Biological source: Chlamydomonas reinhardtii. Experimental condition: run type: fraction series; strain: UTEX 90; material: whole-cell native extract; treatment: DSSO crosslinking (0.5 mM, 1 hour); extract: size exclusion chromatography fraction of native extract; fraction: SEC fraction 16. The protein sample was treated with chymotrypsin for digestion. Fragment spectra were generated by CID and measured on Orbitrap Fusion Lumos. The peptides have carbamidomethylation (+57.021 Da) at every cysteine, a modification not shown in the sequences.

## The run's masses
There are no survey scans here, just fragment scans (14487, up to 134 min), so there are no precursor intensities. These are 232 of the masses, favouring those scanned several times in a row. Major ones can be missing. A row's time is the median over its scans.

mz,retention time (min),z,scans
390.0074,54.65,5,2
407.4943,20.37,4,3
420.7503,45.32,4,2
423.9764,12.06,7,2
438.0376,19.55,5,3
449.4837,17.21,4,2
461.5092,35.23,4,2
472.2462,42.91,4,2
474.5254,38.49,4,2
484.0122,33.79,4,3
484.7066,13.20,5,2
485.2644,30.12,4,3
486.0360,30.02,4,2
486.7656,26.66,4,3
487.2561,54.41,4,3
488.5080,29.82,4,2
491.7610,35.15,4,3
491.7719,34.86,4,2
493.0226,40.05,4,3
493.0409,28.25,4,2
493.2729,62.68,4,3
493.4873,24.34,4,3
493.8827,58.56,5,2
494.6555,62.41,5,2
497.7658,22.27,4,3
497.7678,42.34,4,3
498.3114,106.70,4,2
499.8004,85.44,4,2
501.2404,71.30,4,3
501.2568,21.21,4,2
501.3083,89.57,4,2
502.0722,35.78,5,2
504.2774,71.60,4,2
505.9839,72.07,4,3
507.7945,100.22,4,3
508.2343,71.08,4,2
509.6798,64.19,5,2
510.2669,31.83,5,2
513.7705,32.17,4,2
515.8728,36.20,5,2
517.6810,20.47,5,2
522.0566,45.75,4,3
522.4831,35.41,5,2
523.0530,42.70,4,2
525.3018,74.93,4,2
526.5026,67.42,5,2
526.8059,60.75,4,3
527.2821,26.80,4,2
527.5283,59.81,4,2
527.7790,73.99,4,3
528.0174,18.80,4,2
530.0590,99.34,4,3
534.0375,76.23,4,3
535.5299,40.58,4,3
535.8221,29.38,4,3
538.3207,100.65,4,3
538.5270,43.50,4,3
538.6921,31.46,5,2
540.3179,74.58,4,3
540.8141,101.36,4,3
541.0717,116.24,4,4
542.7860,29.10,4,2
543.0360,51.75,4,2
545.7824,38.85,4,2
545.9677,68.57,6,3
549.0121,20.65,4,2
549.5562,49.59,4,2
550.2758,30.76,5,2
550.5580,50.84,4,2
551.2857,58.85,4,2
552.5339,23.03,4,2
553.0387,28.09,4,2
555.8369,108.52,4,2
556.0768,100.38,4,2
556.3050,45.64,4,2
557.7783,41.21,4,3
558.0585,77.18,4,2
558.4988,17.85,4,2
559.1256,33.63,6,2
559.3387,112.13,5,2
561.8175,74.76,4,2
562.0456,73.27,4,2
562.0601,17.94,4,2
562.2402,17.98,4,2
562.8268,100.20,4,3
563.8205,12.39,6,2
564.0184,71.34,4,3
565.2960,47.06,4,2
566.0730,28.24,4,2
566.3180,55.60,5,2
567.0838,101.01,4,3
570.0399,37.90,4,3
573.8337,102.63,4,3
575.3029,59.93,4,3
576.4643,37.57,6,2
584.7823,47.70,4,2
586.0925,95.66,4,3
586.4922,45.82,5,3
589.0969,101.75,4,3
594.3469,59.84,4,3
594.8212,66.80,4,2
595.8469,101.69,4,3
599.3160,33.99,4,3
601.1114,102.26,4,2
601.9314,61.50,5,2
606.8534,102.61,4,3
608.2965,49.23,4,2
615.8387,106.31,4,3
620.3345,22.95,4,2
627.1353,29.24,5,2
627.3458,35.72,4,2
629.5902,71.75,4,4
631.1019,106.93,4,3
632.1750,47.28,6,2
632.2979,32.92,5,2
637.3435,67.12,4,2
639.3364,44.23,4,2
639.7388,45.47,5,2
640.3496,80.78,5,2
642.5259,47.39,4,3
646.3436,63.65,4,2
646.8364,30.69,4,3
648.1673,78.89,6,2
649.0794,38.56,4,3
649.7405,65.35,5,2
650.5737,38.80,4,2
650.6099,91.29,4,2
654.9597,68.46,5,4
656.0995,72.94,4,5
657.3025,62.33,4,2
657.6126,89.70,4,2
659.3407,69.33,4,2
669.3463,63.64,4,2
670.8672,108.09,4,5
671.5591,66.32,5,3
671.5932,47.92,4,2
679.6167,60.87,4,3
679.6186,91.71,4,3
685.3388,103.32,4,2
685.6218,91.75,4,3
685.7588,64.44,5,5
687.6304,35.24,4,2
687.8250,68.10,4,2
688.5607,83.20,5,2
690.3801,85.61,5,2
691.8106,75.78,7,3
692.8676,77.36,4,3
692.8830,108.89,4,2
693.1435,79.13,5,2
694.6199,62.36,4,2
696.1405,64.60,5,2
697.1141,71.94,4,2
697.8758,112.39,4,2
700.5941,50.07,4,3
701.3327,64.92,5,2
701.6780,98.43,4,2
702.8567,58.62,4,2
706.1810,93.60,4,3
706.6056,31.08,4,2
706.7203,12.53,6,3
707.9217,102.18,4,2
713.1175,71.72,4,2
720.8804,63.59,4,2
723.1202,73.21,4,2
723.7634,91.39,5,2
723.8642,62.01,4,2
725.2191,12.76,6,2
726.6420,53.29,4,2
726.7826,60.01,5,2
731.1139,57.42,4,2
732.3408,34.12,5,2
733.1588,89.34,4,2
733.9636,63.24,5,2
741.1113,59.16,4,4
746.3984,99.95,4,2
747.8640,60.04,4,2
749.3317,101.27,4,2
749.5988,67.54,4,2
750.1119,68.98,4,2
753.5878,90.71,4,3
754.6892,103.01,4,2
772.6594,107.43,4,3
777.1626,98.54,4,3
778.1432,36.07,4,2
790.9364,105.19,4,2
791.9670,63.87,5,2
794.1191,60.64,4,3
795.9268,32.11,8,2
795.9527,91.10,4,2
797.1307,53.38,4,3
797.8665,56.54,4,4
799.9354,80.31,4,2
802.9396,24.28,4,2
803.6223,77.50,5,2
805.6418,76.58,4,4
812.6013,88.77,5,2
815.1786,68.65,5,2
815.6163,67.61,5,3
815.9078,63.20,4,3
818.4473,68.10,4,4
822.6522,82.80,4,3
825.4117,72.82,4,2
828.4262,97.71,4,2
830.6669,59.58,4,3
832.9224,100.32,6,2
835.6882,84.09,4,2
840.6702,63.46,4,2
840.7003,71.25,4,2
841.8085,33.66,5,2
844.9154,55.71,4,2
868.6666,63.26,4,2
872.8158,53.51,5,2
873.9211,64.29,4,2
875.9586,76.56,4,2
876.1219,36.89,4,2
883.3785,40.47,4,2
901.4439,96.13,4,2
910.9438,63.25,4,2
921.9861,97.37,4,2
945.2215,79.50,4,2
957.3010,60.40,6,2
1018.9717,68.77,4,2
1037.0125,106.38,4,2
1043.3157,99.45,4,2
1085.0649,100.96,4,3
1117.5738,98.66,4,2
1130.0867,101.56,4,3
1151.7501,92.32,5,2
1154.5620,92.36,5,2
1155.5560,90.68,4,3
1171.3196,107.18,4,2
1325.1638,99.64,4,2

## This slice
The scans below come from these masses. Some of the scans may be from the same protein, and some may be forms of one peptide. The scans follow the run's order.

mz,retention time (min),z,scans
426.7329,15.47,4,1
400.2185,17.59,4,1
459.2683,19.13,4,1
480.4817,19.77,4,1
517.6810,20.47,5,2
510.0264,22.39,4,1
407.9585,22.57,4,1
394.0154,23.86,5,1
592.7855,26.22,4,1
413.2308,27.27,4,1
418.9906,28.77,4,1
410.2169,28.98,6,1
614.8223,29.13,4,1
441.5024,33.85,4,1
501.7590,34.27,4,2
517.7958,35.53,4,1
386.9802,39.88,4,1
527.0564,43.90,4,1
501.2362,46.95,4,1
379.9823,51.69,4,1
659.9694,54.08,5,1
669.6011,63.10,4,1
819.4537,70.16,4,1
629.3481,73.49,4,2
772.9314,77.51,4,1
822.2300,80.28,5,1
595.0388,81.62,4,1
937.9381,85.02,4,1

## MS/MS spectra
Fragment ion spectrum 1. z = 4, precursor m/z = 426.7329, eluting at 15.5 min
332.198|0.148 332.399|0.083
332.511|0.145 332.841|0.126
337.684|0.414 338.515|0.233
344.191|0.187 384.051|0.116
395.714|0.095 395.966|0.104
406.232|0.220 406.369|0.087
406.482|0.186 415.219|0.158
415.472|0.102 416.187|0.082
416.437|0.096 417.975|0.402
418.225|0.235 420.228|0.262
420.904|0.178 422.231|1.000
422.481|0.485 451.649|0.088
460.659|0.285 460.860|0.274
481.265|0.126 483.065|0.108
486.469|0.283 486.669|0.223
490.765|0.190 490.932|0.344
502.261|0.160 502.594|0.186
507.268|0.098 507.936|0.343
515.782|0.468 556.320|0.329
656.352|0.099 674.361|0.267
Match: LRKRM(ox)NTNPTRGPF
How sure: possible, 60%
Fragment annotation:
332.198|0.148[?] 332.399|0.083[?]
332.511|0.145[?] 332.841|0.126[?]
337.684|0.414[y6++] 338.515|0.233[?]
344.191|0.187[b8+++] 384.051|0.116[?]
395.714|0.095[?] 395.966|0.104[?]
406.232|0.220[?] 406.369|0.087[?]
406.482|0.186[?] 415.219|0.158[?]
415.472|0.102[?] 416.187|0.082[?]
416.437|0.096[?] 417.975|0.402[?]
418.225|0.235[?] 420.228|0.262[?]
420.904|0.178[?] 422.231|1.000[parent-H2O++++]
422.481|0.485[parent-NH3++++] 451.649|0.088[?]
460.659|0.285[?] 460.860|0.274[?]
481.265|0.126[b12+++] 483.065|0.108[?]
486.469|0.283[?] 486.669|0.223[?]
490.765|0.190[?] 490.932|0.344[?]
502.261|0.160[?] 502.594|0.186[?]
507.268|0.098[b8-NH3++] 507.936|0.343[?]
515.782|0.468[b8++] 556.320|0.329[?]
656.352|0.099[y6-H2O] 674.361|0.267[y6]

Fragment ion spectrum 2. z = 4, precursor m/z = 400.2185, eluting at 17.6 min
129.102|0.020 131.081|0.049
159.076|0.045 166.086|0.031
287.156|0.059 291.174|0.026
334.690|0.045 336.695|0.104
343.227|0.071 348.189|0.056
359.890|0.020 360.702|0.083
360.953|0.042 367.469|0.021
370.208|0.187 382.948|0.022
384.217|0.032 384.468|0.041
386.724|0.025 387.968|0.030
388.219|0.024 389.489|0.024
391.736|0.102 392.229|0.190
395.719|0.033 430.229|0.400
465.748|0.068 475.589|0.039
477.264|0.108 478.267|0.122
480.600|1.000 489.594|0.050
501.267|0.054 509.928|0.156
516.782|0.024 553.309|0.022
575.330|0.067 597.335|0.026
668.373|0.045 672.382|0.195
Match: SAPKAAAAAPSRASWR
How sure: probable, 90%
Fragment annotation:
129.102|0.020[?] 131.081|0.049[a2]
159.076|0.045[b2] 166.086|0.031[?]
287.156|0.059[y7+++] 291.174|0.026[?]
334.690|0.045[b8++] 336.695|0.104[?]
343.227|0.071[?] 348.189|0.056[?]
359.890|0.020[?] 360.702|0.083[y14++++]
360.953|0.042[y14++++ iso1] 367.469|0.021[?]
370.208|0.187[b9++] 382.948|0.022[?]
384.217|0.032[?] 384.468|0.041[?]
386.724|0.025[?] 387.968|0.030[?]
388.219|0.024[?] 389.489|0.024[?]
391.736|0.102[?] 392.229|0.190[?]
395.719|0.033[parent-H2O++++] 430.229|0.400[y7++]
465.748|0.068[y8++] 475.589|0.039[?]
477.264|0.108[?] 478.267|0.122[?]
480.600|1.000[y14+++] 489.594|0.050[?]
501.267|0.054[y9++] 509.928|0.156[?]
516.782|0.024[?] 553.309|0.022[?]
575.330|0.067[?] 597.335|0.026[b7]
668.373|0.045[b8] 672.382|0.195[?]

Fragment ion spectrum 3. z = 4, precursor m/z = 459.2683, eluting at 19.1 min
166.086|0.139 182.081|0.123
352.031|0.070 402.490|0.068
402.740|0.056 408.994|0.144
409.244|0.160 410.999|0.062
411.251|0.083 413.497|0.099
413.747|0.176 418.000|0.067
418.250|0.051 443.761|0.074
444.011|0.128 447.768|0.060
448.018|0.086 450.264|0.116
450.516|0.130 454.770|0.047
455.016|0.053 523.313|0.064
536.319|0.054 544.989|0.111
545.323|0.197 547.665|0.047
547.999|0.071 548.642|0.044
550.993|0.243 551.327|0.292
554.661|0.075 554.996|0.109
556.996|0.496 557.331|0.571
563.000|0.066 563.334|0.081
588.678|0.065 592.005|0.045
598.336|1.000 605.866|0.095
Match: ATKRAALKEQIKQTTF
How sure: probable, 90%
Fragment annotation:
166.086|0.139[y1] 182.081|0.123[?]
352.031|0.070[?] 402.490|0.068[?]
402.740|0.056[?] 408.994|0.144[?]
409.244|0.160[?] 410.999|0.062[?]
411.251|0.083[?] 413.497|0.099[?]
413.747|0.176[?] 418.000|0.067[?]
418.250|0.051[?] 443.761|0.074[?]
444.011|0.128[?] 447.768|0.060[?]
448.018|0.086[?] 450.264|0.116[?]
450.516|0.130[?] 454.770|0.047[parent-H2O++++]
455.016|0.053[parent-NH3++++] 523.313|0.064[b14+++]
536.319|0.054[?] 544.989|0.111[?]
545.323|0.197[?] 547.665|0.047[?]
547.999|0.071[?] 548.642|0.044[?]
550.993|0.243[?] 551.327|0.292[?]
554.661|0.075[y14+++] 554.996|0.109[y14+++ iso1]
556.996|0.496[b15+++] 557.331|0.571[b15+++ iso1]
563.000|0.066[?] 563.334|0.081[?]
588.678|0.065[?] 592.005|0.045[?]
598.336|1.000[?] 605.866|0.095[b11++]

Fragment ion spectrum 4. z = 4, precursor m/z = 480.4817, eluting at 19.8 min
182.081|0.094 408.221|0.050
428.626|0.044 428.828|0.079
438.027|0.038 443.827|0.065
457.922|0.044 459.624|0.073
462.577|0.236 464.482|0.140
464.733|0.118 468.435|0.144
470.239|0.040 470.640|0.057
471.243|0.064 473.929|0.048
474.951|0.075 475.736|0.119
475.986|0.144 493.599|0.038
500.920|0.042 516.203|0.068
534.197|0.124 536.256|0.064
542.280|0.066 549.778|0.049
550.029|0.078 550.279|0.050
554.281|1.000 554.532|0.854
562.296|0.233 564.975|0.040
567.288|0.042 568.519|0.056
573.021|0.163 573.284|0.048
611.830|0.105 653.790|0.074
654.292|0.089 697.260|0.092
Match: M(ox)RDDYVEKDRSRGIY
How sure: probable, 90%
Fragment annotation:
182.081|0.094[y1] 408.221|0.050[y10+++]
428.626|0.044[?] 428.828|0.079[?]
438.027|0.038[?] 443.827|0.065[?]
457.922|0.044[?] 459.624|0.073[?]
462.577|0.236[y11+++] 464.482|0.140[parent-CH4SO++++]
464.733|0.118[parent-CH4SO++++ iso1] 468.435|0.144[?]
470.239|0.040[?] 470.640|0.057[?]
471.243|0.064[?] 473.929|0.048[?]
474.951|0.075[?] 475.736|0.119[?]
475.986|0.144[?] 493.599|0.038[?]
500.920|0.042[y12+++] 516.203|0.068[?]
534.197|0.124[b4] 536.256|0.064[?]
542.280|0.066[?] 549.778|0.049[?]
550.029|0.078[?] 550.279|0.050[?]
554.281|1.000[?] 554.532|0.854[?]
562.296|0.233[y9++] 564.975|0.040[?]
567.288|0.042[?] 568.519|0.056[?]
573.021|0.163[?] 573.284|0.048[?]
611.830|0.105[y10++] 653.790|0.074[b10-H2O++]
654.292|0.089[b10-NH3++] 697.260|0.092[b5]

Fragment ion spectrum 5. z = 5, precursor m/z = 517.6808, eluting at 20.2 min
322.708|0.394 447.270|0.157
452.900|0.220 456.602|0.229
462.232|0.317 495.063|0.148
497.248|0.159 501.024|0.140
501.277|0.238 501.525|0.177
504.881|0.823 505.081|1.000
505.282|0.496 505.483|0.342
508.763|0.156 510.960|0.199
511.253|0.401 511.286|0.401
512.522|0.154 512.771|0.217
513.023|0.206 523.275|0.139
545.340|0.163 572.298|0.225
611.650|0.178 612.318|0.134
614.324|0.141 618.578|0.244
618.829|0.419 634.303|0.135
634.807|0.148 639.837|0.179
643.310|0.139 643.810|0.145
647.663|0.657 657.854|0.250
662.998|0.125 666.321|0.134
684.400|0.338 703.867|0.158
Match: SRKVKHIQGDRM(ox)DFPEVERKL
How sure: possible, 60%
Fragment annotation:
322.708|0.394[y5++] 447.270|0.157[?]
452.900|0.220[?] 456.602|0.229[?]
462.232|0.317[?] 495.063|0.148[?]
497.248|0.159[?] 501.024|0.140[?]
501.277|0.238[?] 501.525|0.177[?]
504.881|0.823[parent-CH4SO^5] 505.081|1.000[parent-CH4SO^5 iso1]
505.282|0.496[parent-CH4SO^5 iso2] 505.483|0.342[parent-CH4SO^5 iso3]
508.763|0.156[?] 510.960|0.199[?]
511.253|0.401[?] 511.286|0.401[?]
512.522|0.154[?] 512.771|0.217[?]
513.023|0.206[?] 523.275|0.139[b13+++]
545.340|0.163[y4] 572.298|0.225[b14+++]
611.650|0.178[?] 612.318|0.134[?]
614.324|0.141[?] 618.578|0.244[?]
618.829|0.419[?] 634.303|0.135[?]
634.807|0.148[?] 639.837|0.179[?]
643.310|0.139[?] 643.810|0.145[?]
647.663|0.657[b16+++] 657.854|0.250[?]
662.998|0.125[?] 666.321|0.134[?]
684.400|0.338[?] 703.867|0.158[?]

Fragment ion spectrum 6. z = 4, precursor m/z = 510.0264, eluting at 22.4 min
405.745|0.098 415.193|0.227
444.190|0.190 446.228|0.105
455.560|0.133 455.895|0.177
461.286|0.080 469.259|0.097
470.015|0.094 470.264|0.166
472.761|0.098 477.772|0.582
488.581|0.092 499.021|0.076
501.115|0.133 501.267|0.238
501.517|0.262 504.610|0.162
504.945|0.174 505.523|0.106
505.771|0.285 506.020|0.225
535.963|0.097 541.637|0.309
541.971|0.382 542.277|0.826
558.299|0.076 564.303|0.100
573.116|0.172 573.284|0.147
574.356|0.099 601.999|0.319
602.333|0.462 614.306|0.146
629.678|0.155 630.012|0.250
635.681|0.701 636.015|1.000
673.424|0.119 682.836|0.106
Match: REEGRLINDGSHVKVITN
How sure: probable, 90%
Fragment annotation:
405.745|0.098[y7++] 415.193|0.227[b3]
444.190|0.190[?] 446.228|0.105[?]
455.560|0.133[b12+++] 455.895|0.177[b12+++ iso1]
461.286|0.080[?] 469.259|0.097[y9-NH3++]
470.015|0.094[?] 470.264|0.166[?]
472.761|0.098[?] 477.772|0.582[y9++]
488.581|0.092[b13+++] 499.021|0.076[?]
501.115|0.133[?] 501.267|0.238[?]
501.517|0.262[?] 504.610|0.162[?]
504.945|0.174[?] 505.523|0.106[parent-H2O++++]
505.771|0.285[parent-NH3++++] 506.020|0.225[parent-NH3++++ iso1]
535.963|0.097[?] 541.637|0.309[y15+++]
541.971|0.382[y15+++ iso1] 542.277|0.826[b9++]
558.299|0.076[?] 564.303|0.100[b15+++]
573.116|0.172[?] 573.284|0.147[?]
574.356|0.099[y5] 601.999|0.319[b16+++]
602.333|0.462[b16+++ iso1] 614.306|0.146[b11++]
629.678|0.155[?] 630.012|0.250[?]
635.681|0.701[b17+++] 636.015|1.000[b17+++ iso1]
673.424|0.119[y6] 682.836|0.106[b12++]

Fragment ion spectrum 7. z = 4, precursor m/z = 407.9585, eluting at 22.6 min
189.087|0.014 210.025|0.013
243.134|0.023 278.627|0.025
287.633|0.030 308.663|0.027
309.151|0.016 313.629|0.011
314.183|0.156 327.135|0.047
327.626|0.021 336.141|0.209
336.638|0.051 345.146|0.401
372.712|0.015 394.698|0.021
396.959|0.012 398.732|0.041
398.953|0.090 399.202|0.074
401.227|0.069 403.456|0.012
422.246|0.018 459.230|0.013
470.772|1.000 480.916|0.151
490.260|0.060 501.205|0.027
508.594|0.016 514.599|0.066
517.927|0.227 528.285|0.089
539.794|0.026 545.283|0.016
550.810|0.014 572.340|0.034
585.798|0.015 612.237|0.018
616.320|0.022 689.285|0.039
Match: STRNDDPVKASRPW
How sure: confident, 99%
Fragment annotation:
189.087|0.014[b2] 210.025|0.013[?]
243.134|0.023[?] 278.627|0.025[b5-H2O++]
287.633|0.030[b5++] 308.663|0.027[y5++]
309.151|0.016[?] 313.629|0.011[?]
314.183|0.156[y8+++] 327.135|0.047[?]
327.626|0.021[?] 336.141|0.209[b6-H2O++]
336.638|0.051[?] 345.146|0.401[b6++]
372.712|0.015[y6++] 394.698|0.021[?]
396.959|0.012[?] 398.732|0.041[?]
398.953|0.090[?] 399.202|0.074[?]
401.227|0.069[?] 403.456|0.012[parent-H2O++++]
422.246|0.018[y7++] 459.230|0.013[b4]
470.772|1.000[y8++] 480.916|0.151[y12+++]
490.260|0.060[?] 501.205|0.027[internal RNDD]
508.594|0.016[?] 514.599|0.066[y13+++]
517.927|0.227[?] 528.285|0.089[y9++]
539.794|0.026[?] 545.283|0.016[y4]
550.810|0.014[?] 572.340|0.034[?]
585.798|0.015[y10++] 612.237|0.018[?]
616.320|0.022[y5] 689.285|0.039[b6]

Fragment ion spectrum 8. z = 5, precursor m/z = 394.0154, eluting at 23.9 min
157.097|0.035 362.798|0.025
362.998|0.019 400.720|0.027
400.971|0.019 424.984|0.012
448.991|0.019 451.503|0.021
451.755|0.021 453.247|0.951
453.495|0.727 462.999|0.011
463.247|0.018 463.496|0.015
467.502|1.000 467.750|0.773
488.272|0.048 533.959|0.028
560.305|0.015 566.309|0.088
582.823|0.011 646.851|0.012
Match: VGPPH(ox)GIQVERDKLNKY
How sure: unlikely, 15%
Other candidates: VGP(ox)PHGIQVERDKLNKY [unlikely, 10%]; VGPP(ox)HGIQVERDKLNKY [unlikely, 10%]
Fragment annotation, taking the likeliest candidate:
157.097|0.035[b2] 362.798|0.025[y15^5]
362.998|0.019[y15^5 iso1] 400.720|0.027[?]
400.971|0.019[?] 424.984|0.012[?]
448.991|0.019[?] 451.503|0.021[?]
451.755|0.021[?] 453.247|0.951[?]
453.495|0.727[?] 462.999|0.011[?]
463.247|0.018[?] 463.496|0.015[?]
467.502|1.000[?] 467.750|0.773[?]
488.272|0.048[y12+++] 533.959|0.028[?]
560.305|0.015[?] 566.309|0.088[?]
582.823|0.011[y9++] 646.851|0.012[y10++]

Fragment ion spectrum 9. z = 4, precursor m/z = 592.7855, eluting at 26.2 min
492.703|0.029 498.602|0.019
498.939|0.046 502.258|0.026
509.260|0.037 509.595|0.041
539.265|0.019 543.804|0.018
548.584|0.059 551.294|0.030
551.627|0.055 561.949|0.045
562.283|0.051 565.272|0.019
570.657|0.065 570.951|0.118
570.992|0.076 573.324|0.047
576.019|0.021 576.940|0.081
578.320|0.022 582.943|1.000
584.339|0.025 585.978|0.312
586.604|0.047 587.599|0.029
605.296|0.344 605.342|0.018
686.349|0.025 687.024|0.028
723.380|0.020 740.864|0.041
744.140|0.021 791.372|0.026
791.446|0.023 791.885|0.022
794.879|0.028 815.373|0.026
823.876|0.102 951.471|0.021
Match: RHHYKCDVPSHCSVGRM(ox)LL
How sure: probable, 90%
Fragment annotation:
492.703|0.029[?] 498.602|0.019[?]
498.939|0.046[?] 502.258|0.026[?]
509.260|0.037[?] 509.595|0.041[?]
539.265|0.019[?] 543.804|0.018[?]
548.584|0.059[?] 551.294|0.030[?]
551.627|0.055[?] 561.949|0.045[?]
562.283|0.051[?] 565.272|0.019[?]
570.657|0.065[?] 570.951|0.118[?]
570.992|0.076[?] 573.324|0.047[?]
576.019|0.021[?] 576.940|0.081[?]
578.320|0.022[?] 582.943|1.000[?]
584.339|0.025[?] 585.978|0.312[?]
586.604|0.047[?] 587.599|0.029[?]
605.296|0.344[?] 605.342|0.018[y5]
686.349|0.025[y12++] 687.024|0.028[?]
723.380|0.020[?] 740.864|0.041[?]
744.140|0.021[?] 791.372|0.026[?]
791.446|0.023[y7] 791.885|0.022[?]
794.879|0.028[?] 815.373|0.026[y14-NH3++]
823.876|0.102[y14++] 951.471|0.021[y8]

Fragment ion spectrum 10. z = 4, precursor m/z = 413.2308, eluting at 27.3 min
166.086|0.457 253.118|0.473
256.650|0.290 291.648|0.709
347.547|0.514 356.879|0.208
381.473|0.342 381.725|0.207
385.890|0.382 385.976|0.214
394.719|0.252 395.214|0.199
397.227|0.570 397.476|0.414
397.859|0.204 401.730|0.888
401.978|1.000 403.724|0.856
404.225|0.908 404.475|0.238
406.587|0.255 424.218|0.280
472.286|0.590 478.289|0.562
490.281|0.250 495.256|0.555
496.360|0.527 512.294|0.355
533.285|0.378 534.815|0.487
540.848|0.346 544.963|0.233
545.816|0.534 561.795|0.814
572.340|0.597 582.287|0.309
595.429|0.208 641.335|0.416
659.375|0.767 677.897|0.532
Match: GCTIKPKLGLSAKNY
How sure: confident, 99%
Fragment annotation:
166.086|0.457[?] 253.118|0.473[?]
256.650|0.290[?] 291.648|0.709[y5++]
347.547|0.514[?] 356.879|0.208[b10+++]
381.473|0.342[?] 381.725|0.207[?]
385.890|0.382[b11+++] 385.976|0.214[?]
394.719|0.252[?] 395.214|0.199[?]
397.227|0.570[?] 397.476|0.414[?]
397.859|0.204[?] 401.730|0.888[?]
401.978|1.000[?] 403.724|0.856[?]
404.225|0.908[?] 404.475|0.238[?]
406.587|0.255[?] 424.218|0.280[y3]
472.286|0.590[?] 478.289|0.562[y13+++]
490.281|0.250[b14+++] 495.256|0.555[y4]
496.360|0.527[?] 512.294|0.355[?]
533.285|0.378[?] 534.815|0.487[b10++]
540.848|0.346[?] 544.963|0.233[?]
545.816|0.534[y10++] 561.795|0.814[?]
572.340|0.597[?] 582.287|0.309[y5]
595.429|0.208[?] 641.335|0.416[?]
659.375|0.767[?] 677.897|0.532[b13++]

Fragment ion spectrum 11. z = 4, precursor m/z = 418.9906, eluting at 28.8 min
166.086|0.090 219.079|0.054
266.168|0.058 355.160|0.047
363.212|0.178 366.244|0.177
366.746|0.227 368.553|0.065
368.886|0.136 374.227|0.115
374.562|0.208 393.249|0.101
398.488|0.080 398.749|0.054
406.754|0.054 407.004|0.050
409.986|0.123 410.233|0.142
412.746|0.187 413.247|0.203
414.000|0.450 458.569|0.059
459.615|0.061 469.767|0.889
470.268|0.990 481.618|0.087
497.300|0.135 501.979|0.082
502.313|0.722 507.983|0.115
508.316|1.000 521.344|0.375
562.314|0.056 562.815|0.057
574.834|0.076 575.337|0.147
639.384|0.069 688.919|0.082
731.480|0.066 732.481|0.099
Match: no reliable match

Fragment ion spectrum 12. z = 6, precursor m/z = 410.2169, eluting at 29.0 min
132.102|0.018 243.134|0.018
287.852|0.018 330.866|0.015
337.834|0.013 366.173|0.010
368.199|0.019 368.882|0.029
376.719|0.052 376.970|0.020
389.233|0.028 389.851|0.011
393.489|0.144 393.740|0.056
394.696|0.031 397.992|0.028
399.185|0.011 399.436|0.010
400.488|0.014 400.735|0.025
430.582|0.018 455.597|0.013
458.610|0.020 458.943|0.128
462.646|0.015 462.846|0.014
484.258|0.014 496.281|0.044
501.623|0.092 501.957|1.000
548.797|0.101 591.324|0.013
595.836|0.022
Match: SIRCRDNHGAVAEEALRRAKF
How sure: likely, 75%
Fragment annotation:
132.102|0.018[?] 243.134|0.018[?]
287.852|0.018[y7+++] 330.866|0.015[y8+++]
337.834|0.013[?] 366.173|0.010[b9+++]
368.199|0.019[?] 368.882|0.029[?]
376.719|0.052[?] 376.970|0.020[?]
389.233|0.028[?] 389.851|0.011[b10+++]
393.489|0.144[?] 393.740|0.056[?]
394.696|0.031[b6++] 397.992|0.028[?]
399.185|0.011[?] 399.436|0.010[?]
400.488|0.014[?] 400.735|0.025[?]
430.582|0.018[y11+++] 455.597|0.013[?]
458.610|0.020[?] 458.943|0.128[?]
462.646|0.015[?] 462.846|0.014[?]
484.258|0.014[?] 496.281|0.044[?]
501.623|0.092[?] 501.957|1.000[?]
548.797|0.101[?] 591.324|0.013[?]
595.836|0.022[y10++]

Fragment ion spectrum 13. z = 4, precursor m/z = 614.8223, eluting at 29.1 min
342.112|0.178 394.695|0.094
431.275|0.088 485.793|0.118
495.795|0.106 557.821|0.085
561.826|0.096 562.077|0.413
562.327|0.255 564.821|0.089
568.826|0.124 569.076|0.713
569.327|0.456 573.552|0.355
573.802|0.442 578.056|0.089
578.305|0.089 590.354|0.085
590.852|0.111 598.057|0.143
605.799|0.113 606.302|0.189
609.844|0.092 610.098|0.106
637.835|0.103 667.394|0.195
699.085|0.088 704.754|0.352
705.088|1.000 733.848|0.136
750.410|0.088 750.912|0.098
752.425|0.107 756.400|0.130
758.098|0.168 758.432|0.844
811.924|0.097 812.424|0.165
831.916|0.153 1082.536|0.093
Match: SIRCRDNHGAVAEEALRRAKF
How sure: possible, 60%
Fragment annotation:
342.112|0.178[?] 394.695|0.094[b6++]
431.275|0.088[y7++] 485.793|0.118[?]
495.795|0.106[y8++] 557.821|0.085[?]
561.826|0.096[?] 562.077|0.413[?]
562.327|0.255[?] 564.821|0.089[?]
568.826|0.124[?] 569.076|0.713[?]
569.327|0.456[?] 573.552|0.355[?]
573.802|0.442[?] 578.056|0.089[?]
578.305|0.089[?] 590.354|0.085[?]
590.852|0.111[?] 598.057|0.143[?]
605.799|0.113[?] 606.302|0.189[?]
609.844|0.092[?] 610.098|0.106[?]
637.835|0.103[?] 667.394|0.195[?]
699.085|0.088[?] 704.754|0.352[?]
705.088|1.000[?] 733.848|0.136[b13++]
750.410|0.088[?] 750.912|0.098[?]
752.425|0.107[?] 756.400|0.130[?]
758.098|0.168[?] 758.432|0.844[?]
811.924|0.097[?] 812.424|0.165[?]
831.916|0.153[?] 1082.536|0.093[?]

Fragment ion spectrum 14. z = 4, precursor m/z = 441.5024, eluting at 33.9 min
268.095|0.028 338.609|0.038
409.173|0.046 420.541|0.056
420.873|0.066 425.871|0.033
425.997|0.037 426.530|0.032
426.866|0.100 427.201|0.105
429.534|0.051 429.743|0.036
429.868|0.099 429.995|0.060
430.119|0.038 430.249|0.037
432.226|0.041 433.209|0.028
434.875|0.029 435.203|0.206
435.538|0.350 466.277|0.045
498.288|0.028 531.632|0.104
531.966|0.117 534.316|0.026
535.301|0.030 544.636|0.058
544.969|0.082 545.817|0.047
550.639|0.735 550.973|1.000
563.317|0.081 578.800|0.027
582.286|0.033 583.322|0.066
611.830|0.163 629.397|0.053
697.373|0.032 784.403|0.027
Match: LGCTIKPKLGLSAKNY
How sure: probable, 90%
Fragment annotation:
268.095|0.028[?] 338.609|0.038[?]
409.173|0.046[?] 420.541|0.056[?]
420.873|0.066[?] 425.871|0.033[?]
425.997|0.037[?] 426.530|0.032[?]
426.866|0.100[?] 427.201|0.105[?]
429.534|0.051[?] 429.743|0.036[?]
429.868|0.099[?] 429.995|0.060[?]
430.119|0.038[?] 430.249|0.037[?]
432.226|0.041[?] 433.209|0.028[?]
434.875|0.029[?] 435.203|0.206[?]
435.538|0.350[?] 466.277|0.045[?]
498.288|0.028[?] 531.632|0.104[y14+++]
531.966|0.117[y14+++ iso1] 534.316|0.026[?]
535.301|0.030[?] 544.636|0.058[?]
544.969|0.082[?] 545.817|0.047[y10++]
550.639|0.735[y15+++] 550.973|1.000[y15+++ iso1]
563.317|0.081[?] 578.800|0.027[?]
582.286|0.033[y5] 583.322|0.066[?]
611.830|0.163[?] 629.397|0.053[?]
697.373|0.032[?] 784.403|0.027[?]

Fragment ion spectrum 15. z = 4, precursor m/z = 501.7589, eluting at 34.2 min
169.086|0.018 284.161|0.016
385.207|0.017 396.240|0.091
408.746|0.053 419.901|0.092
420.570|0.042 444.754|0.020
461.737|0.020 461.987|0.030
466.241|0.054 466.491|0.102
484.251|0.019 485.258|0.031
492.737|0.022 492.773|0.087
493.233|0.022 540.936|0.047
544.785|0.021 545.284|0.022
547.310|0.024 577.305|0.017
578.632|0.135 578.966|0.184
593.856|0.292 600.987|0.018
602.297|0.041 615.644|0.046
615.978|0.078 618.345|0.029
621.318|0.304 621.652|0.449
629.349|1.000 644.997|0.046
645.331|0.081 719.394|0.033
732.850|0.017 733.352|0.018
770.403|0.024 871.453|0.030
Match: AAQIRNFDDENLIDKKN
How sure: probable, 90%
Fragment annotation:
169.086|0.018[?] 284.161|0.016[?]
385.207|0.017[?] 396.240|0.091[?]
408.746|0.053[?] 419.901|0.092[?]
420.570|0.042[?] 444.754|0.020[?]
461.737|0.020[?] 461.987|0.030[?]
466.241|0.054[y15++++] 466.491|0.102[y15++++ iso1]
484.251|0.019[?] 485.258|0.031[?]
492.737|0.022[?] 492.773|0.087[?]
493.233|0.022[?] 540.936|0.047[y13+++]
544.785|0.021[y9++] 545.284|0.022[y9++ iso1]
547.310|0.024[?] 577.305|0.017[?]
578.632|0.135[y14+++] 578.966|0.184[y14+++ iso1]
593.856|0.292[?] 600.987|0.018[?]
602.297|0.041[y10++] 615.644|0.046[?]
615.978|0.078[?] 618.345|0.029[?]
621.318|0.304[y15+++] 621.652|0.449[y15+++ iso1]
629.349|1.000[?] 644.997|0.046[y16+++]
645.331|0.081[y16+++ iso1] 719.394|0.033[?]
732.850|0.017[y12++] 733.352|0.018[y12++ iso1]
770.403|0.024[?] 871.453|0.030[?]

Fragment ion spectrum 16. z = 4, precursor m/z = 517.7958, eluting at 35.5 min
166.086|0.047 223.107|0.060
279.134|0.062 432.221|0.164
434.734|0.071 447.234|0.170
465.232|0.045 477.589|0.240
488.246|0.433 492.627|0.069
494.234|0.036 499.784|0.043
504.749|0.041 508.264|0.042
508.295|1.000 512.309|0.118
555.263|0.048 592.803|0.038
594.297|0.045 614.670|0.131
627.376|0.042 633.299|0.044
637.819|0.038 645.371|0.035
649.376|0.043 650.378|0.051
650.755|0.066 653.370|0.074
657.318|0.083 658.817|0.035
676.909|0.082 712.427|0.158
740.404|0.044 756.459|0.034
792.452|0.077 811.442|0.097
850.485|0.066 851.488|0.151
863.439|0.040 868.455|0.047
Match: LISRHKELKEVLQDGRF
How sure: possible, 45%
Fragment annotation:
166.086|0.047[y1] 223.107|0.060[?]
279.134|0.062[?] 432.221|0.164[?]
434.734|0.071[?] 447.234|0.170[?]
465.232|0.045[?] 477.589|0.240[?]
488.246|0.433[?] 492.627|0.069[?]
494.234|0.036[y4] 499.784|0.043[?]
504.749|0.041[?] 508.264|0.042[?]
508.295|1.000[?] 512.309|0.118[?]
555.263|0.048[?] 592.803|0.038[?]
594.297|0.045[?] 614.670|0.131[y15+++]
627.376|0.042[?] 633.299|0.044[?]
637.819|0.038[?] 645.371|0.035[?]
649.376|0.043[?] 650.378|0.051[?]
650.755|0.066[?] 653.370|0.074[?]
657.318|0.083[?] 658.817|0.035[?]
676.909|0.082[?] 712.427|0.158[?]
740.404|0.044[?] 756.459|0.034[?]
792.452|0.077[?] 811.442|0.097[?]
850.485|0.066[?] 851.488|0.151[?]
863.439|0.040[?] 868.455|0.047[?]

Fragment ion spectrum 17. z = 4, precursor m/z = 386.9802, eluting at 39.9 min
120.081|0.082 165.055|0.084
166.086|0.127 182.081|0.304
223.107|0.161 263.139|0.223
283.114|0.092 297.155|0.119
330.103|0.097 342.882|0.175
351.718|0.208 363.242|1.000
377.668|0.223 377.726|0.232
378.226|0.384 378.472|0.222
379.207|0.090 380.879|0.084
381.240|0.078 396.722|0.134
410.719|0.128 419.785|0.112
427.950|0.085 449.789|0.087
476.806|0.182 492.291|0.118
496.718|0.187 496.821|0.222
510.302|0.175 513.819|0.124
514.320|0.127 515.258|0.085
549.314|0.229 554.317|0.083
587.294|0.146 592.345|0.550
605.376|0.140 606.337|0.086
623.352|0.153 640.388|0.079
Match: LHVAGDNLPARRLL
How sure: possible, 60%
Fragment annotation:
120.081|0.082[?] 165.055|0.084[?]
166.086|0.127[?] 182.081|0.304[?]
223.107|0.161[?] 263.139|0.223[?]
283.114|0.092[?] 297.155|0.119[b6++]
330.103|0.097[?] 342.882|0.175[?]
351.718|0.208[?] 363.242|1.000[y6++]
377.668|0.223[?] 377.726|0.232[?]
378.226|0.384[?] 378.472|0.222[?]
379.207|0.090[?] 380.879|0.084[?]
381.240|0.078[?] 396.722|0.134[?]
410.719|0.128[b8++] 419.785|0.112[y7++]
427.950|0.085[?] 449.789|0.087[?]
476.806|0.182[y8++] 492.291|0.118[?]
496.718|0.187[?] 496.821|0.222[?]
510.302|0.175[?] 513.819|0.124[?]
514.320|0.127[?] 515.258|0.085[?]
549.314|0.229[?] 554.317|0.083[y10-NH3++]
587.294|0.146[?] 592.345|0.550[?]
605.376|0.140[?] 606.337|0.086[?]
623.352|0.153[?] 640.388|0.079[?]

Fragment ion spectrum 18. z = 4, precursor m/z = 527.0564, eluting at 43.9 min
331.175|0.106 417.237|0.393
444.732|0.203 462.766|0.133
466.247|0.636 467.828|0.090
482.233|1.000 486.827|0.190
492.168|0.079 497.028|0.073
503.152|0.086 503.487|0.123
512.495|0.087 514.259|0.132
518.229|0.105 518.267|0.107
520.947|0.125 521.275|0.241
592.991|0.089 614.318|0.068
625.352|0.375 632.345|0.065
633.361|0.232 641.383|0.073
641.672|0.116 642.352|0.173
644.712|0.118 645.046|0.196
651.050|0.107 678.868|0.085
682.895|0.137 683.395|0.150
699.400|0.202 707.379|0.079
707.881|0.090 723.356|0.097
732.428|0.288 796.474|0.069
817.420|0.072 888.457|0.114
Match: CLRARVLPAVEVVKSATVH
How sure: possible, 60%
Fragment annotation:
331.175|0.106[?] 417.237|0.393[?]
444.732|0.203[?] 462.766|0.133[?]
466.247|0.636[?] 467.828|0.090[?]
482.233|1.000[?] 486.827|0.190[?]
492.168|0.079[?] 497.028|0.073[?]
503.152|0.086[?] 503.487|0.123[?]
512.495|0.087[?] 514.259|0.132[y5]
518.229|0.105[?] 518.267|0.107[?]
520.947|0.125[?] 521.275|0.241[?]
592.991|0.089[?] 614.318|0.068[?]
625.352|0.375[?] 632.345|0.065[?]
633.361|0.232[b11++] 641.383|0.073[?]
641.672|0.116[?] 642.352|0.173[y6]
644.712|0.118[?] 645.046|0.196[?]
651.050|0.107[?] 678.868|0.085[?]
682.895|0.137[b12++] 683.395|0.150[b12++ iso1]
699.400|0.202[?] 707.379|0.079[?]
707.881|0.090[?] 723.356|0.097[?]
732.428|0.288[b13++] 796.474|0.069[b14++]
817.420|0.072[?] 888.457|0.114[?]

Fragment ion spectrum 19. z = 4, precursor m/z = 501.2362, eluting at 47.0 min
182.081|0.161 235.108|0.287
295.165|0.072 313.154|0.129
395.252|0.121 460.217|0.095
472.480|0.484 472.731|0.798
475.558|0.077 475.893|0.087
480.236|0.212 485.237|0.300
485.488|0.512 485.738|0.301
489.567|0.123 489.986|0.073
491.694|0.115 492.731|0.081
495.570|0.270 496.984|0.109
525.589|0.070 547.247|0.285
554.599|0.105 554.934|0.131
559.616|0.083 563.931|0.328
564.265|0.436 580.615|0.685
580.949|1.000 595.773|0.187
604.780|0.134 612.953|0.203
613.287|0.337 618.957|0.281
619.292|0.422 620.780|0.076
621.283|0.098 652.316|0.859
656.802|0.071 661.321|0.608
Match: DFGKDKAFPM(ox)RDQHFF
How sure: probable, 90%
Fragment annotation:
182.081|0.161[?] 235.108|0.287[a2]
295.165|0.072[?] 313.154|0.129[y2]
395.252|0.121[?] 460.217|0.095[?]
472.480|0.484[y15++++] 472.731|0.798[y15++++ iso1]
475.558|0.077[b12+++] 475.893|0.087[b12+++ iso1]
480.236|0.212[?] 485.237|0.300[parent-CH4SO++++]
485.488|0.512[parent-CH4SO++++ iso1] 485.738|0.301[parent-CH4SO++++ iso2]
489.567|0.123[?] 489.986|0.073[?]
491.694|0.115[?] 492.731|0.081[?]
495.570|0.270[?] 496.984|0.109[parent-NH3++++]
525.589|0.070[?] 547.247|0.285[y8++]
554.599|0.105[?] 554.934|0.131[?]
559.616|0.083[?] 563.931|0.328[b14+++]
564.265|0.436[b14+++ iso1] 580.615|0.685[y14+++]
580.949|1.000[y14+++ iso1] 595.773|0.187[?]
604.780|0.134[?] 612.953|0.203[b15+++]
613.287|0.337[b15+++ iso1] 618.957|0.281[?]
619.292|0.422[?] 620.780|0.076[y9++]
621.283|0.098[y9++ iso1] 652.316|0.859[?]
656.802|0.071[?] 661.321|0.608[?]

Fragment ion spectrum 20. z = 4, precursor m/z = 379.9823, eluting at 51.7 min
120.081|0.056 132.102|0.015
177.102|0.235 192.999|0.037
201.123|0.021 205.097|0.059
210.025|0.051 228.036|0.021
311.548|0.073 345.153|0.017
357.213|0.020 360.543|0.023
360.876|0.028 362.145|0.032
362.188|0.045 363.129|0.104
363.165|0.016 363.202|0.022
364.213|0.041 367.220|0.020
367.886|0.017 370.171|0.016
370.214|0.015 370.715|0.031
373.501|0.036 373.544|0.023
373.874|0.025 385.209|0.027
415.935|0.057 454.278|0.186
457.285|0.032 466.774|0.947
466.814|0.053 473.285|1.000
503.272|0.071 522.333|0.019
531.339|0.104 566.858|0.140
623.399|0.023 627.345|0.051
Match: VGDIAEVKAIKKVF
How sure: probable, 90%
Fragment annotation:
120.081|0.056[immonium F] 132.102|0.015[?]
177.102|0.235[?] 192.999|0.037[?]
201.123|0.021[?] 205.097|0.059[?]
210.025|0.051[?] 228.036|0.021[?]
311.548|0.073[y8+++] 345.153|0.017[?]
357.213|0.020[a4] 360.543|0.023[?]
360.876|0.028[?] 362.145|0.032[?]
362.188|0.045[?] 363.129|0.104[?]
363.165|0.016[?] 363.202|0.022[?]
364.213|0.041[?] 367.220|0.020[?]
367.886|0.017[?] 370.171|0.016[?]
370.214|0.015[?] 370.715|0.031[?]
373.501|0.036[?] 373.544|0.023[?]
373.874|0.025[?] 385.209|0.027[b4]
415.935|0.057[y11+++] 454.278|0.186[y12+++]
457.285|0.032[?] 466.774|0.947[?]
466.814|0.053[y8++] 473.285|1.000[y13+++]
503.272|0.071[?] 522.333|0.019[y9-H2O++]
531.339|0.104[y9++] 566.858|0.140[y10++]
623.399|0.023[y11++] 627.345|0.051[?]

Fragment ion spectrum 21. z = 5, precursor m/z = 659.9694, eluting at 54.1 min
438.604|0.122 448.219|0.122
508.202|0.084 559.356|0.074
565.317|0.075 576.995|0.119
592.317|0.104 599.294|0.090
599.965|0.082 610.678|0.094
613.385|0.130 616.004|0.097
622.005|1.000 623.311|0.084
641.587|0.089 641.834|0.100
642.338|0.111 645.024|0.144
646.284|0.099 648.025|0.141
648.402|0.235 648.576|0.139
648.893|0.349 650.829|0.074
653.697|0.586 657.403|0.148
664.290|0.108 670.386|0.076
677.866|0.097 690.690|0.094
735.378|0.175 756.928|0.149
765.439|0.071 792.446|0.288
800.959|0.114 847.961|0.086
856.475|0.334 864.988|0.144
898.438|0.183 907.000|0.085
Match: HRLKAGRPIPVPGSGQQVTQLGHVKDLSTAF isolated at M+1
How sure: possible, 50%
Fragment annotation:
438.604|0.122[?] 448.219|0.122[?]
508.202|0.084[?] 559.356|0.074[?]
565.317|0.075[?] 576.995|0.119[?]
592.317|0.104[?] 599.294|0.090[?]
599.965|0.082[?] 610.678|0.094[?]
613.385|0.130[b11++] 616.004|0.097[?]
622.005|1.000[?] 623.311|0.084[?]
641.587|0.089[?] 641.834|0.100[?]
642.338|0.111[?] 645.024|0.144[?]
646.284|0.099[?] 648.025|0.141[?]
648.402|0.235[?] 648.576|0.139[?]
648.893|0.349[?] 650.829|0.074[?]
653.697|0.586[?] 657.403|0.148[?]
664.290|0.108[?] 670.386|0.076[?]
677.866|0.097[?] 690.690|0.094[y20+++]
735.378|0.175[?] 756.928|0.149[?]
765.439|0.071[?] 792.446|0.288[?]
800.959|0.114[?] 847.961|0.086[?]
856.475|0.334[?] 864.988|0.144[?]
898.438|0.183[?] 907.000|0.085[?]

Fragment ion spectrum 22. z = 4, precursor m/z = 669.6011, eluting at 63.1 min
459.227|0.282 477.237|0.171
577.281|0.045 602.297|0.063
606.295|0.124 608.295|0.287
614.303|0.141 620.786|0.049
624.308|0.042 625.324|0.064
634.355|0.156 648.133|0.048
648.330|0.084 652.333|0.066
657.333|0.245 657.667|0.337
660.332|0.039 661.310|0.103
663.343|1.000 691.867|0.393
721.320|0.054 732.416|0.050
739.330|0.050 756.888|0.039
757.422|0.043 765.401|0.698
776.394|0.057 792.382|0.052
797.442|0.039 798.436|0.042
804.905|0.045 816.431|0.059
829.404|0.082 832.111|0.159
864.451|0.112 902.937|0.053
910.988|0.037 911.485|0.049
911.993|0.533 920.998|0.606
Match: DINGREAVEVEPVLKGTKSTLEQY
How sure: possible, 60%
Fragment annotation:
459.227|0.282[?] 477.237|0.171[?]
577.281|0.045[?] 602.297|0.063[?]
606.295|0.124[?] 608.295|0.287[?]
614.303|0.141[?] 620.786|0.049[?]
624.308|0.042[?] 625.324|0.064[?]
634.355|0.156[y11++] 648.133|0.048[?]
648.330|0.084[?] 652.333|0.066[?]
657.333|0.245[?] 657.667|0.337[?]
660.332|0.039[?] 661.310|0.103[?]
663.343|1.000[?] 691.867|0.393[?]
721.320|0.054[?] 732.416|0.050[y13++]
739.330|0.050[?] 756.888|0.039[?]
757.422|0.043[?] 765.401|0.698[?]
776.394|0.057[?] 792.382|0.052[?]
797.442|0.039[?] 798.436|0.042[?]
804.905|0.045[?] 816.431|0.059[y22+++]
829.404|0.082[?] 832.111|0.159[b23+++]
864.451|0.112[?] 902.937|0.053[?]
910.988|0.037[y16++] 911.485|0.049[y16++ iso1]
911.993|0.533[?] 920.998|0.606[?]

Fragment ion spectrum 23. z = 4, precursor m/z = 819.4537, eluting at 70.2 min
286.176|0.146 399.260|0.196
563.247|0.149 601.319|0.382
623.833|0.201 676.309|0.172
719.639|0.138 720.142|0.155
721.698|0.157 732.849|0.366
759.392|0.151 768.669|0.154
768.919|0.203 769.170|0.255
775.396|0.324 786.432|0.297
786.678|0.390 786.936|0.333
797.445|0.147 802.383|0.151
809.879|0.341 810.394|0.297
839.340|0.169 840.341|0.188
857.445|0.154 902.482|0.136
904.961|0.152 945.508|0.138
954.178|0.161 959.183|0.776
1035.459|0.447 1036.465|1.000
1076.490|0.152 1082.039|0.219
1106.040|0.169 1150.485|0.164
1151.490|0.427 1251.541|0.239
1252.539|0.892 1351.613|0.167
Match: TDRIKEAQEKTGLQDGVRTGTGLLHGIPVAL isolated at M+1
How sure: possible, 60%
Other candidates: IKRRNDEIEKKTREIDILNRRFERM(ox) [unlikely, 10%]
Fragment annotation, taking the likeliest candidate:
286.176|0.146[?] 399.260|0.196[y4]
563.247|0.149[?] 601.319|0.382[?]
623.833|0.201[?] 676.309|0.172[?]
719.639|0.138[?] 720.142|0.155[?]
721.698|0.157[?] 732.849|0.366[?]
759.392|0.151[?] 768.669|0.154[?]
768.919|0.203[?] 769.170|0.255[?]
775.396|0.324[?] 786.432|0.297[?]
786.678|0.390[?] 786.936|0.333[?]
797.445|0.147[?] 802.383|0.151[?]
809.879|0.341[?] 810.394|0.297[?]
839.340|0.169[?] 840.341|0.188[?]
857.445|0.154[b15++] 902.482|0.136[b25+++]
904.961|0.152[?] 945.508|0.138[?]
954.178|0.161[?] 959.183|0.776[b27+++]
1035.459|0.447[?] 1036.465|1.000[?]
1076.490|0.152[?] 1082.039|0.219[?]
1106.040|0.169[?] 1150.485|0.164[?]
1151.490|0.427[?] 1251.541|0.239[?]
1252.539|0.892[?] 1351.613|0.167[?]

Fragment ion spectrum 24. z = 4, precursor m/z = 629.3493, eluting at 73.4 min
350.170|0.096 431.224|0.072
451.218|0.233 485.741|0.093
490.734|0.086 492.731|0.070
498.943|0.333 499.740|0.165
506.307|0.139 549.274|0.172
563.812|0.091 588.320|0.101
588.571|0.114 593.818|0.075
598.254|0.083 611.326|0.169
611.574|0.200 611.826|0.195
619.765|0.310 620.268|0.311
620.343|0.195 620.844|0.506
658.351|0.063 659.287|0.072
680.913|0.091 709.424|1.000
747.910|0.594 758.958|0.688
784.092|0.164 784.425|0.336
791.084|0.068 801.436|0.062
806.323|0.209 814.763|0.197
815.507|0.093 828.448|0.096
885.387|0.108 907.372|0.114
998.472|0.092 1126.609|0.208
Match: INCHATSTLVGDIAEVKAIKKVF
How sure: possible, 60%
Fragment annotation:
350.170|0.096[?] 431.224|0.072[?]
451.218|0.233[?] 485.741|0.093[?]
490.734|0.086[b9-H2O++] 492.731|0.070[?]
498.943|0.333[?] 499.740|0.165[b9++]
506.307|0.139[y14+++] 549.274|0.172[b10++]
563.812|0.091[?] 588.320|0.101[?]
588.571|0.114[?] 593.818|0.075[?]
598.254|0.083[?] 611.326|0.169[?]
611.574|0.200[?] 611.826|0.195[?]
619.765|0.310[?] 620.268|0.311[?]
620.343|0.195[?] 620.844|0.506[?]
658.351|0.063[?] 659.287|0.072[?]
680.913|0.091[y12++] 709.424|1.000[y13++]
747.910|0.594[?] 758.958|0.688[y14++]
784.092|0.164[?] 784.425|0.336[?]
791.084|0.068[?] 801.436|0.062[?]
806.323|0.209[?] 814.763|0.197[?]
815.507|0.093[y15++] 828.448|0.096[?]
885.387|0.108[b8] 907.372|0.114[?]
998.472|0.092[b9] 1126.609|0.208[?]

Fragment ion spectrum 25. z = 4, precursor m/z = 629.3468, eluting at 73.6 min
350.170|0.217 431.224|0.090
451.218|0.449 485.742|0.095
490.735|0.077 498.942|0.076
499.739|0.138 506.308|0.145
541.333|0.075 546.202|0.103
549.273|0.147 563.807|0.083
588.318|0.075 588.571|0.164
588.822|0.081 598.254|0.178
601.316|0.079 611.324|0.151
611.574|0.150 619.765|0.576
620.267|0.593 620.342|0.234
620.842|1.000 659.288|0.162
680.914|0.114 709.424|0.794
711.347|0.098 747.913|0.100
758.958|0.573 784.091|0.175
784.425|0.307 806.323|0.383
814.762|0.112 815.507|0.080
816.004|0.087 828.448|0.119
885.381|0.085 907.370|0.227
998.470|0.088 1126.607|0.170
Match: INCHATSTLVGDIAEVKAIKKVF
How sure: possible, 60%
Fragment annotation:
350.170|0.217[?] 431.224|0.090[?]
451.218|0.449[?] 485.742|0.095[?]
490.735|0.077[b9-H2O++] 498.942|0.076[?]
499.739|0.138[b9++] 506.308|0.145[y14+++]
541.333|0.075[?] 546.202|0.103[?]
549.273|0.147[b10++] 563.807|0.083[?]
588.318|0.075[?] 588.571|0.164[?]
588.822|0.081[?] 598.254|0.178[?]
601.316|0.079[?] 611.324|0.151[?]
611.574|0.150[?] 619.765|0.576[?]
620.267|0.593[?] 620.342|0.234[?]
620.842|1.000[?] 659.288|0.162[?]
680.914|0.114[y12++] 709.424|0.794[y13++]
711.347|0.098[?] 747.913|0.100[?]
758.958|0.573[y14++] 784.091|0.175[?]
784.425|0.307[?] 806.323|0.383[?]
814.762|0.112[?] 815.507|0.080[y15++]
816.004|0.087[y15++ iso1] 828.448|0.119[?]
885.381|0.085[b8] 907.370|0.227[?]
998.470|0.088[b9] 1126.607|0.170[?]

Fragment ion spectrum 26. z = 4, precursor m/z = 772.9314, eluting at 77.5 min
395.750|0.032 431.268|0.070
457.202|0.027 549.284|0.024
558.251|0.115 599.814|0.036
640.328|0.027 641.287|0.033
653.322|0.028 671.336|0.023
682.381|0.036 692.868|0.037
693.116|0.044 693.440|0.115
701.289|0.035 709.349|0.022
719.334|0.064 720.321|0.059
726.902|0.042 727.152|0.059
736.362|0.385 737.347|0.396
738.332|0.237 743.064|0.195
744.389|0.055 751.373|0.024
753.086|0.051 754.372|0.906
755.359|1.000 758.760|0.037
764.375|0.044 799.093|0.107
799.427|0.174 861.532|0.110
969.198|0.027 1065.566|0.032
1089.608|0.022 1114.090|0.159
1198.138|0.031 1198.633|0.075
Match: LRLPAAAPAPPPVTKADPNLPPAELLHSSF isolated at M+1
How sure: possible, 60%
Fragment annotation:
395.750|0.032[b8++] 431.268|0.070[b9++]
457.202|0.027[?] 549.284|0.024[y10++]
558.251|0.115[?] 599.814|0.036[?]
640.328|0.027[?] 641.287|0.033[?]
653.322|0.028[?] 671.336|0.023[?]
682.381|0.036[?] 692.868|0.037[?]
693.116|0.044[?] 693.440|0.115[b7]
701.289|0.035[?] 709.349|0.022[?]
719.334|0.064[?] 720.321|0.059[?]
726.902|0.042[?] 727.152|0.059[?]
736.362|0.385[?] 737.347|0.396[?]
738.332|0.237[?] 743.064|0.195[y21+++]
744.389|0.055[?] 751.373|0.024[?]
753.086|0.051[?] 754.372|0.906[?]
755.359|1.000[?] 758.760|0.037[?]
764.375|0.044[?] 799.093|0.107[y23+++]
799.427|0.174[y23+++ iso1] 861.532|0.110[b9]
969.198|0.027[?] 1065.566|0.032[y20++]
1089.608|0.022[?] 1114.090|0.159[y21++]
1198.138|0.031[y23++] 1198.633|0.075[y23++ iso1]

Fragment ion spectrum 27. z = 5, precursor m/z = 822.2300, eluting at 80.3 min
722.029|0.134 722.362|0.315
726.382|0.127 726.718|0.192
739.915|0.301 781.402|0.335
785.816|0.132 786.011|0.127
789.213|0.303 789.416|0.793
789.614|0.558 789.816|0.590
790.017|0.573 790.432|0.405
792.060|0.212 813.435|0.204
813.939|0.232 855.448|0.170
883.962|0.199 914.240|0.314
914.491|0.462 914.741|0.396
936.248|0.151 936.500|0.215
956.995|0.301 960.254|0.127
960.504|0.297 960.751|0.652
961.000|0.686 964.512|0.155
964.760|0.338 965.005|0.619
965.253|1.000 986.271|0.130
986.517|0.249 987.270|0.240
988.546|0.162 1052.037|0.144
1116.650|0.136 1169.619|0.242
Match: LHPTLNQHNLIEEVAGIDTVPNEKKQHQITAAISNSF
How sure: possible, 60%
Fragment annotation:
722.029|0.134[?] 722.362|0.315[?]
726.382|0.127[?] 726.718|0.192[?]
739.915|0.301[?] 781.402|0.335[?]
785.816|0.132[?] 786.011|0.127[?]
789.213|0.303[?] 789.416|0.793[?]
789.614|0.558[?] 789.816|0.590[?]
790.017|0.573[?] 790.432|0.405[?]
792.060|0.212[?] 813.435|0.204[?]
813.939|0.232[?] 855.448|0.170[b15++]
883.962|0.199[b16++] 914.240|0.314[?]
914.491|0.462[?] 914.741|0.396[?]
936.248|0.151[?] 936.500|0.215[?]
956.995|0.301[y17++] 960.254|0.127[?]
960.504|0.297[?] 960.751|0.652[?]
961.000|0.686[?] 964.512|0.155[?]
964.760|0.338[?] 965.005|0.619[?]
965.253|1.000[?] 986.271|0.130[?]
986.517|0.249[?] 987.270|0.240[?]
988.546|0.162[?] 1052.037|0.144[?]
1116.650|0.136[?] 1169.619|0.242[?]

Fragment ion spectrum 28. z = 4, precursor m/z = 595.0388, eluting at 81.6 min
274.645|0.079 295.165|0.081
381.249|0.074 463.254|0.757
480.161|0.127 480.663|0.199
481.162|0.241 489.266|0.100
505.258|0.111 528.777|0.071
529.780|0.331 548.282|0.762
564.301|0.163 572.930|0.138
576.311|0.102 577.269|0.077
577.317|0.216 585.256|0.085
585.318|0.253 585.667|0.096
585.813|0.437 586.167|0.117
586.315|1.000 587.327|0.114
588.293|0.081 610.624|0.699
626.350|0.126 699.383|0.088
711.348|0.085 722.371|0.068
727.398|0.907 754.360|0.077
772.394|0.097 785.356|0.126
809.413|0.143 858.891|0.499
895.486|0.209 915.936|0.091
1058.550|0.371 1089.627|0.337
Match: NIHHSPAVWDDPEAFIPERF
How sure: possible, 60%
Fragment annotation:
274.645|0.079[y4++] 295.165|0.081[?]
381.249|0.074[?] 463.254|0.757[?]
480.161|0.127[?] 480.663|0.199[?]
481.162|0.241[?] 489.266|0.100[?]
505.258|0.111[?] 528.777|0.071[?]
529.780|0.331[?] 548.282|0.762[y4]
564.301|0.163[?] 572.930|0.138[b15+++]
576.311|0.102[?] 577.269|0.077[?]
577.317|0.216[?] 585.256|0.085[?]
585.318|0.253[?] 585.667|0.096[?]
585.813|0.437[?] 586.167|0.117[?]
586.315|1.000[?] 587.327|0.114[?]
588.293|0.081[?] 610.624|0.699[b16+++]
626.350|0.126[?] 699.383|0.088[?]
711.348|0.085[?] 722.371|0.068[?]
727.398|0.907[?] 754.360|0.077[?]
772.394|0.097[?] 785.356|0.126[b14++]
809.413|0.143[?] 858.891|0.499[b15++]
895.486|0.209[?] 915.936|0.091[?]
1058.550|0.371[?] 1089.627|0.337[?]

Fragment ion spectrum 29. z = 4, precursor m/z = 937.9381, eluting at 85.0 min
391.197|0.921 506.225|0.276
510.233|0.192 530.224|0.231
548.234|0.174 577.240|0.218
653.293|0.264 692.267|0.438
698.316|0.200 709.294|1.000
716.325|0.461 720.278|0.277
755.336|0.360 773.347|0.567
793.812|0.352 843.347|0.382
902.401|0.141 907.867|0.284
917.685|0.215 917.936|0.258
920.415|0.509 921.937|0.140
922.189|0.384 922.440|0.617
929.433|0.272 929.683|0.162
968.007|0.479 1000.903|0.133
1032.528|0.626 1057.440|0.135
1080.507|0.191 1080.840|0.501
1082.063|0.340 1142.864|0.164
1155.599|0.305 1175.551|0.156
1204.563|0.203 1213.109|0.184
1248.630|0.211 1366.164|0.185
Match: HSVADEHGDASM(ox)ADFVEGELLNEQVEAVKKVSEY
How sure: probable, 90%
Fragment annotation:
391.197|0.921[?] 506.225|0.276[?]
510.233|0.192[b5] 530.224|0.231[?]
548.234|0.174[?] 577.240|0.218[?]
653.293|0.264[?] 692.267|0.438[?]
698.316|0.200[?] 709.294|1.000[?]
716.325|0.461[?] 720.278|0.277[b14++]
755.336|0.360[?] 773.347|0.567[?]
793.812|0.352[b15++] 843.347|0.382[b16++]
902.401|0.141[?] 907.867|0.284[b17++]
917.685|0.215[?] 917.936|0.258[?]
920.415|0.509[?] 921.937|0.140[parent-CH4SO++++]
922.189|0.384[parent-CH4SO++++ iso1] 922.440|0.617[parent-CH4SO++++ iso2]
929.433|0.272[?] 929.683|0.162[?]
968.007|0.479[y17++] 1000.903|0.133[b19++]
1032.528|0.626[y18++] 1057.440|0.135[b20++]
1080.507|0.191[y29+++] 1080.840|0.501[y29+++ iso1]
1082.063|0.340[y19++] 1142.864|0.164[?]
1155.599|0.305[y20++] 1175.551|0.156[y32+++]
1204.563|0.203[y33+++] 1213.109|0.184[y21++]
1248.630|0.211[y22++] 1366.164|0.185[?]

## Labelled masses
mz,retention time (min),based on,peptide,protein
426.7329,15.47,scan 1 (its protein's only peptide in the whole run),LRKRM(ox)NTNPTRGPF (uncertain),"60S ribosomal protein L13a (A0A2K3D4X3), if the peptide is right (rests on one peptide)"
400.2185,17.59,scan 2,SAPKAAAAAPSRASWR,Rap38
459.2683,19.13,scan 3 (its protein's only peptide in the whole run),ATKRAALKEQIKQTTF,rps14 (rests on one peptide)
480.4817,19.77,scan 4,M(ox)RDDYVEKDRSRGIY,rbcL
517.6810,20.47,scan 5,SRKVKHIQGDRM(ox)DFPEVERKL (uncertain),"Rap38, if the peptide is right"
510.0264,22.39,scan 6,REEGRLINDGSHVKVITN,Uncharacterized protein (A8IZK3)
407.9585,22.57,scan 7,STRNDDPVKASRPW,3-oxoacyl-[acyl-carrier-protein] synthase (A0A2K3D7U3)
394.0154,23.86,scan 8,VGPPH(ox)GIQVERDKLNKY (only a guess),"rbcL, if the peptide is right"
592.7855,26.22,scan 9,RHHYKCDVPSHCSVGRM(ox)LL,Uncharacterized protein (A8IUY6)
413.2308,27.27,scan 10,GCTIKPKLGLSAKNY,rbcL
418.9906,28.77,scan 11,unlabelled,-
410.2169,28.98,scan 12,SIRCRDNHGAVAEEALRRAKF (uncertain),"Uncharacterized protein (A8IZK3), if the peptide is right"
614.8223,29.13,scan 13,SIRCRDNHGAVAEEALRRAKF (uncertain),"Uncharacterized protein (A8IZK3), if the peptide is right"
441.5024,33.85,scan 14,LGCTIKPKLGLSAKNY,rbcL
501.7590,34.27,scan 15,AAQIRNFDDENLIDKKN,3-oxoacyl-[acyl-carrier-protein] synthase (A0A2K3D7U3)
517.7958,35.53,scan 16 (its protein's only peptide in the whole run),LISRHKELKEVLQDGRF (only a guess),"Cytochrome P450 (A0A2K3E587), if the peptide is right (rests on one peptide)"
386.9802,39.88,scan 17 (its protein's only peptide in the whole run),LHVAGDNLPARRLL (uncertain),"HNH nuclease domain-containing protein (A8I392), if the peptide is right (rests on one peptide)"
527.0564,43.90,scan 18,CLRARVLPAVEVVKSATVH (uncertain),"Amidohydrolase-related domain-containing protein (A0A2K3E3L6), if the peptide is right"
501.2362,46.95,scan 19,DFGKDKAFPM(ox)RDQHFF,Rap38
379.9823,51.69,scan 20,VGDIAEVKAIKKVF,3-oxoacyl-[acyl-carrier-protein] synthase (A0A2K3D7U3)
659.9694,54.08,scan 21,HRLKAGRPIPVPGSGQQVTQLGHVKDLSTAF isolated at M+1 (only a guess),"Rap38, if the peptide is right"
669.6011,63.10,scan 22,DINGREAVEVEPVLKGTKSTLEQY (uncertain),"Rap38, if the peptide is right"
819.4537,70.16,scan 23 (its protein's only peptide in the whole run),TDRIKEAQEKTGLQDGVRTGTGLLHGIPVAL isolated at M+1 (uncertain),"CoA carboxyltransferase N-terminal domain-containing protein (A0A2K3D1L8), if the peptide is right (rests on one peptide)"
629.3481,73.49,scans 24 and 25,INCHATSTLVGDIAEVKAIKKVF (uncertain),"3-oxoacyl-[acyl-carrier-protein] synthase (A0A2K3D7U3), if the peptide is right"
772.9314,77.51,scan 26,LRLPAAAPAPPPVTKADPNLPPAELLHSSF isolated at M+1 (uncertain),"Amidohydrolase-related domain-containing protein (A0A2K3E3L6), if the peptide is right"
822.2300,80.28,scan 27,LHPTLNQHNLIEEVAGIDTVPNEKKQHQITAAISNSF (uncertain),"3-oxoacyl-[acyl-carrier-protein] synthase (A0A2K3D7U3), if the peptide is right"
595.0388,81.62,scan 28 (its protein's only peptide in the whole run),NIHHSPAVWDDPEAFIPERF (uncertain),"Cytochrome P450 (A0A2K3DHB8), if the peptide is right (rests on one peptide)"
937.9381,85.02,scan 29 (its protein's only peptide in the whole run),HSVADEHGDASM(ox)ADFVEGELLNEQVEAVKKVSEY,Fer1 (rests on one peptide)

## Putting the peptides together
- Scans 2 and 19: 2 peptides of 38 kDa ribosome-associated protein (Rap38, Q6Y682). These scans cover residues 314-329 and 386-401 of its 401 residues. Scans 5, 21 and 22 may belong here too.
- Scans 4, 10 and 14: 3 peptides of Ribulose bisphosphate carboxylase large chain (rbcL, P00877). These scans cover residues 170-185 and 349-363 of its 475 residues. Scan 8 may belong here too.
- Scans 7, 15 and 20: 3 peptides of 3-oxoacyl-[acyl-carrier-protein] synthase (CHLRE_11g467723v5, A0A2K3D7U3). These scans cover residues 84-100, 250-263 and 350-363 of its 454 residues. Scans 24, 25 and 27 may belong here too.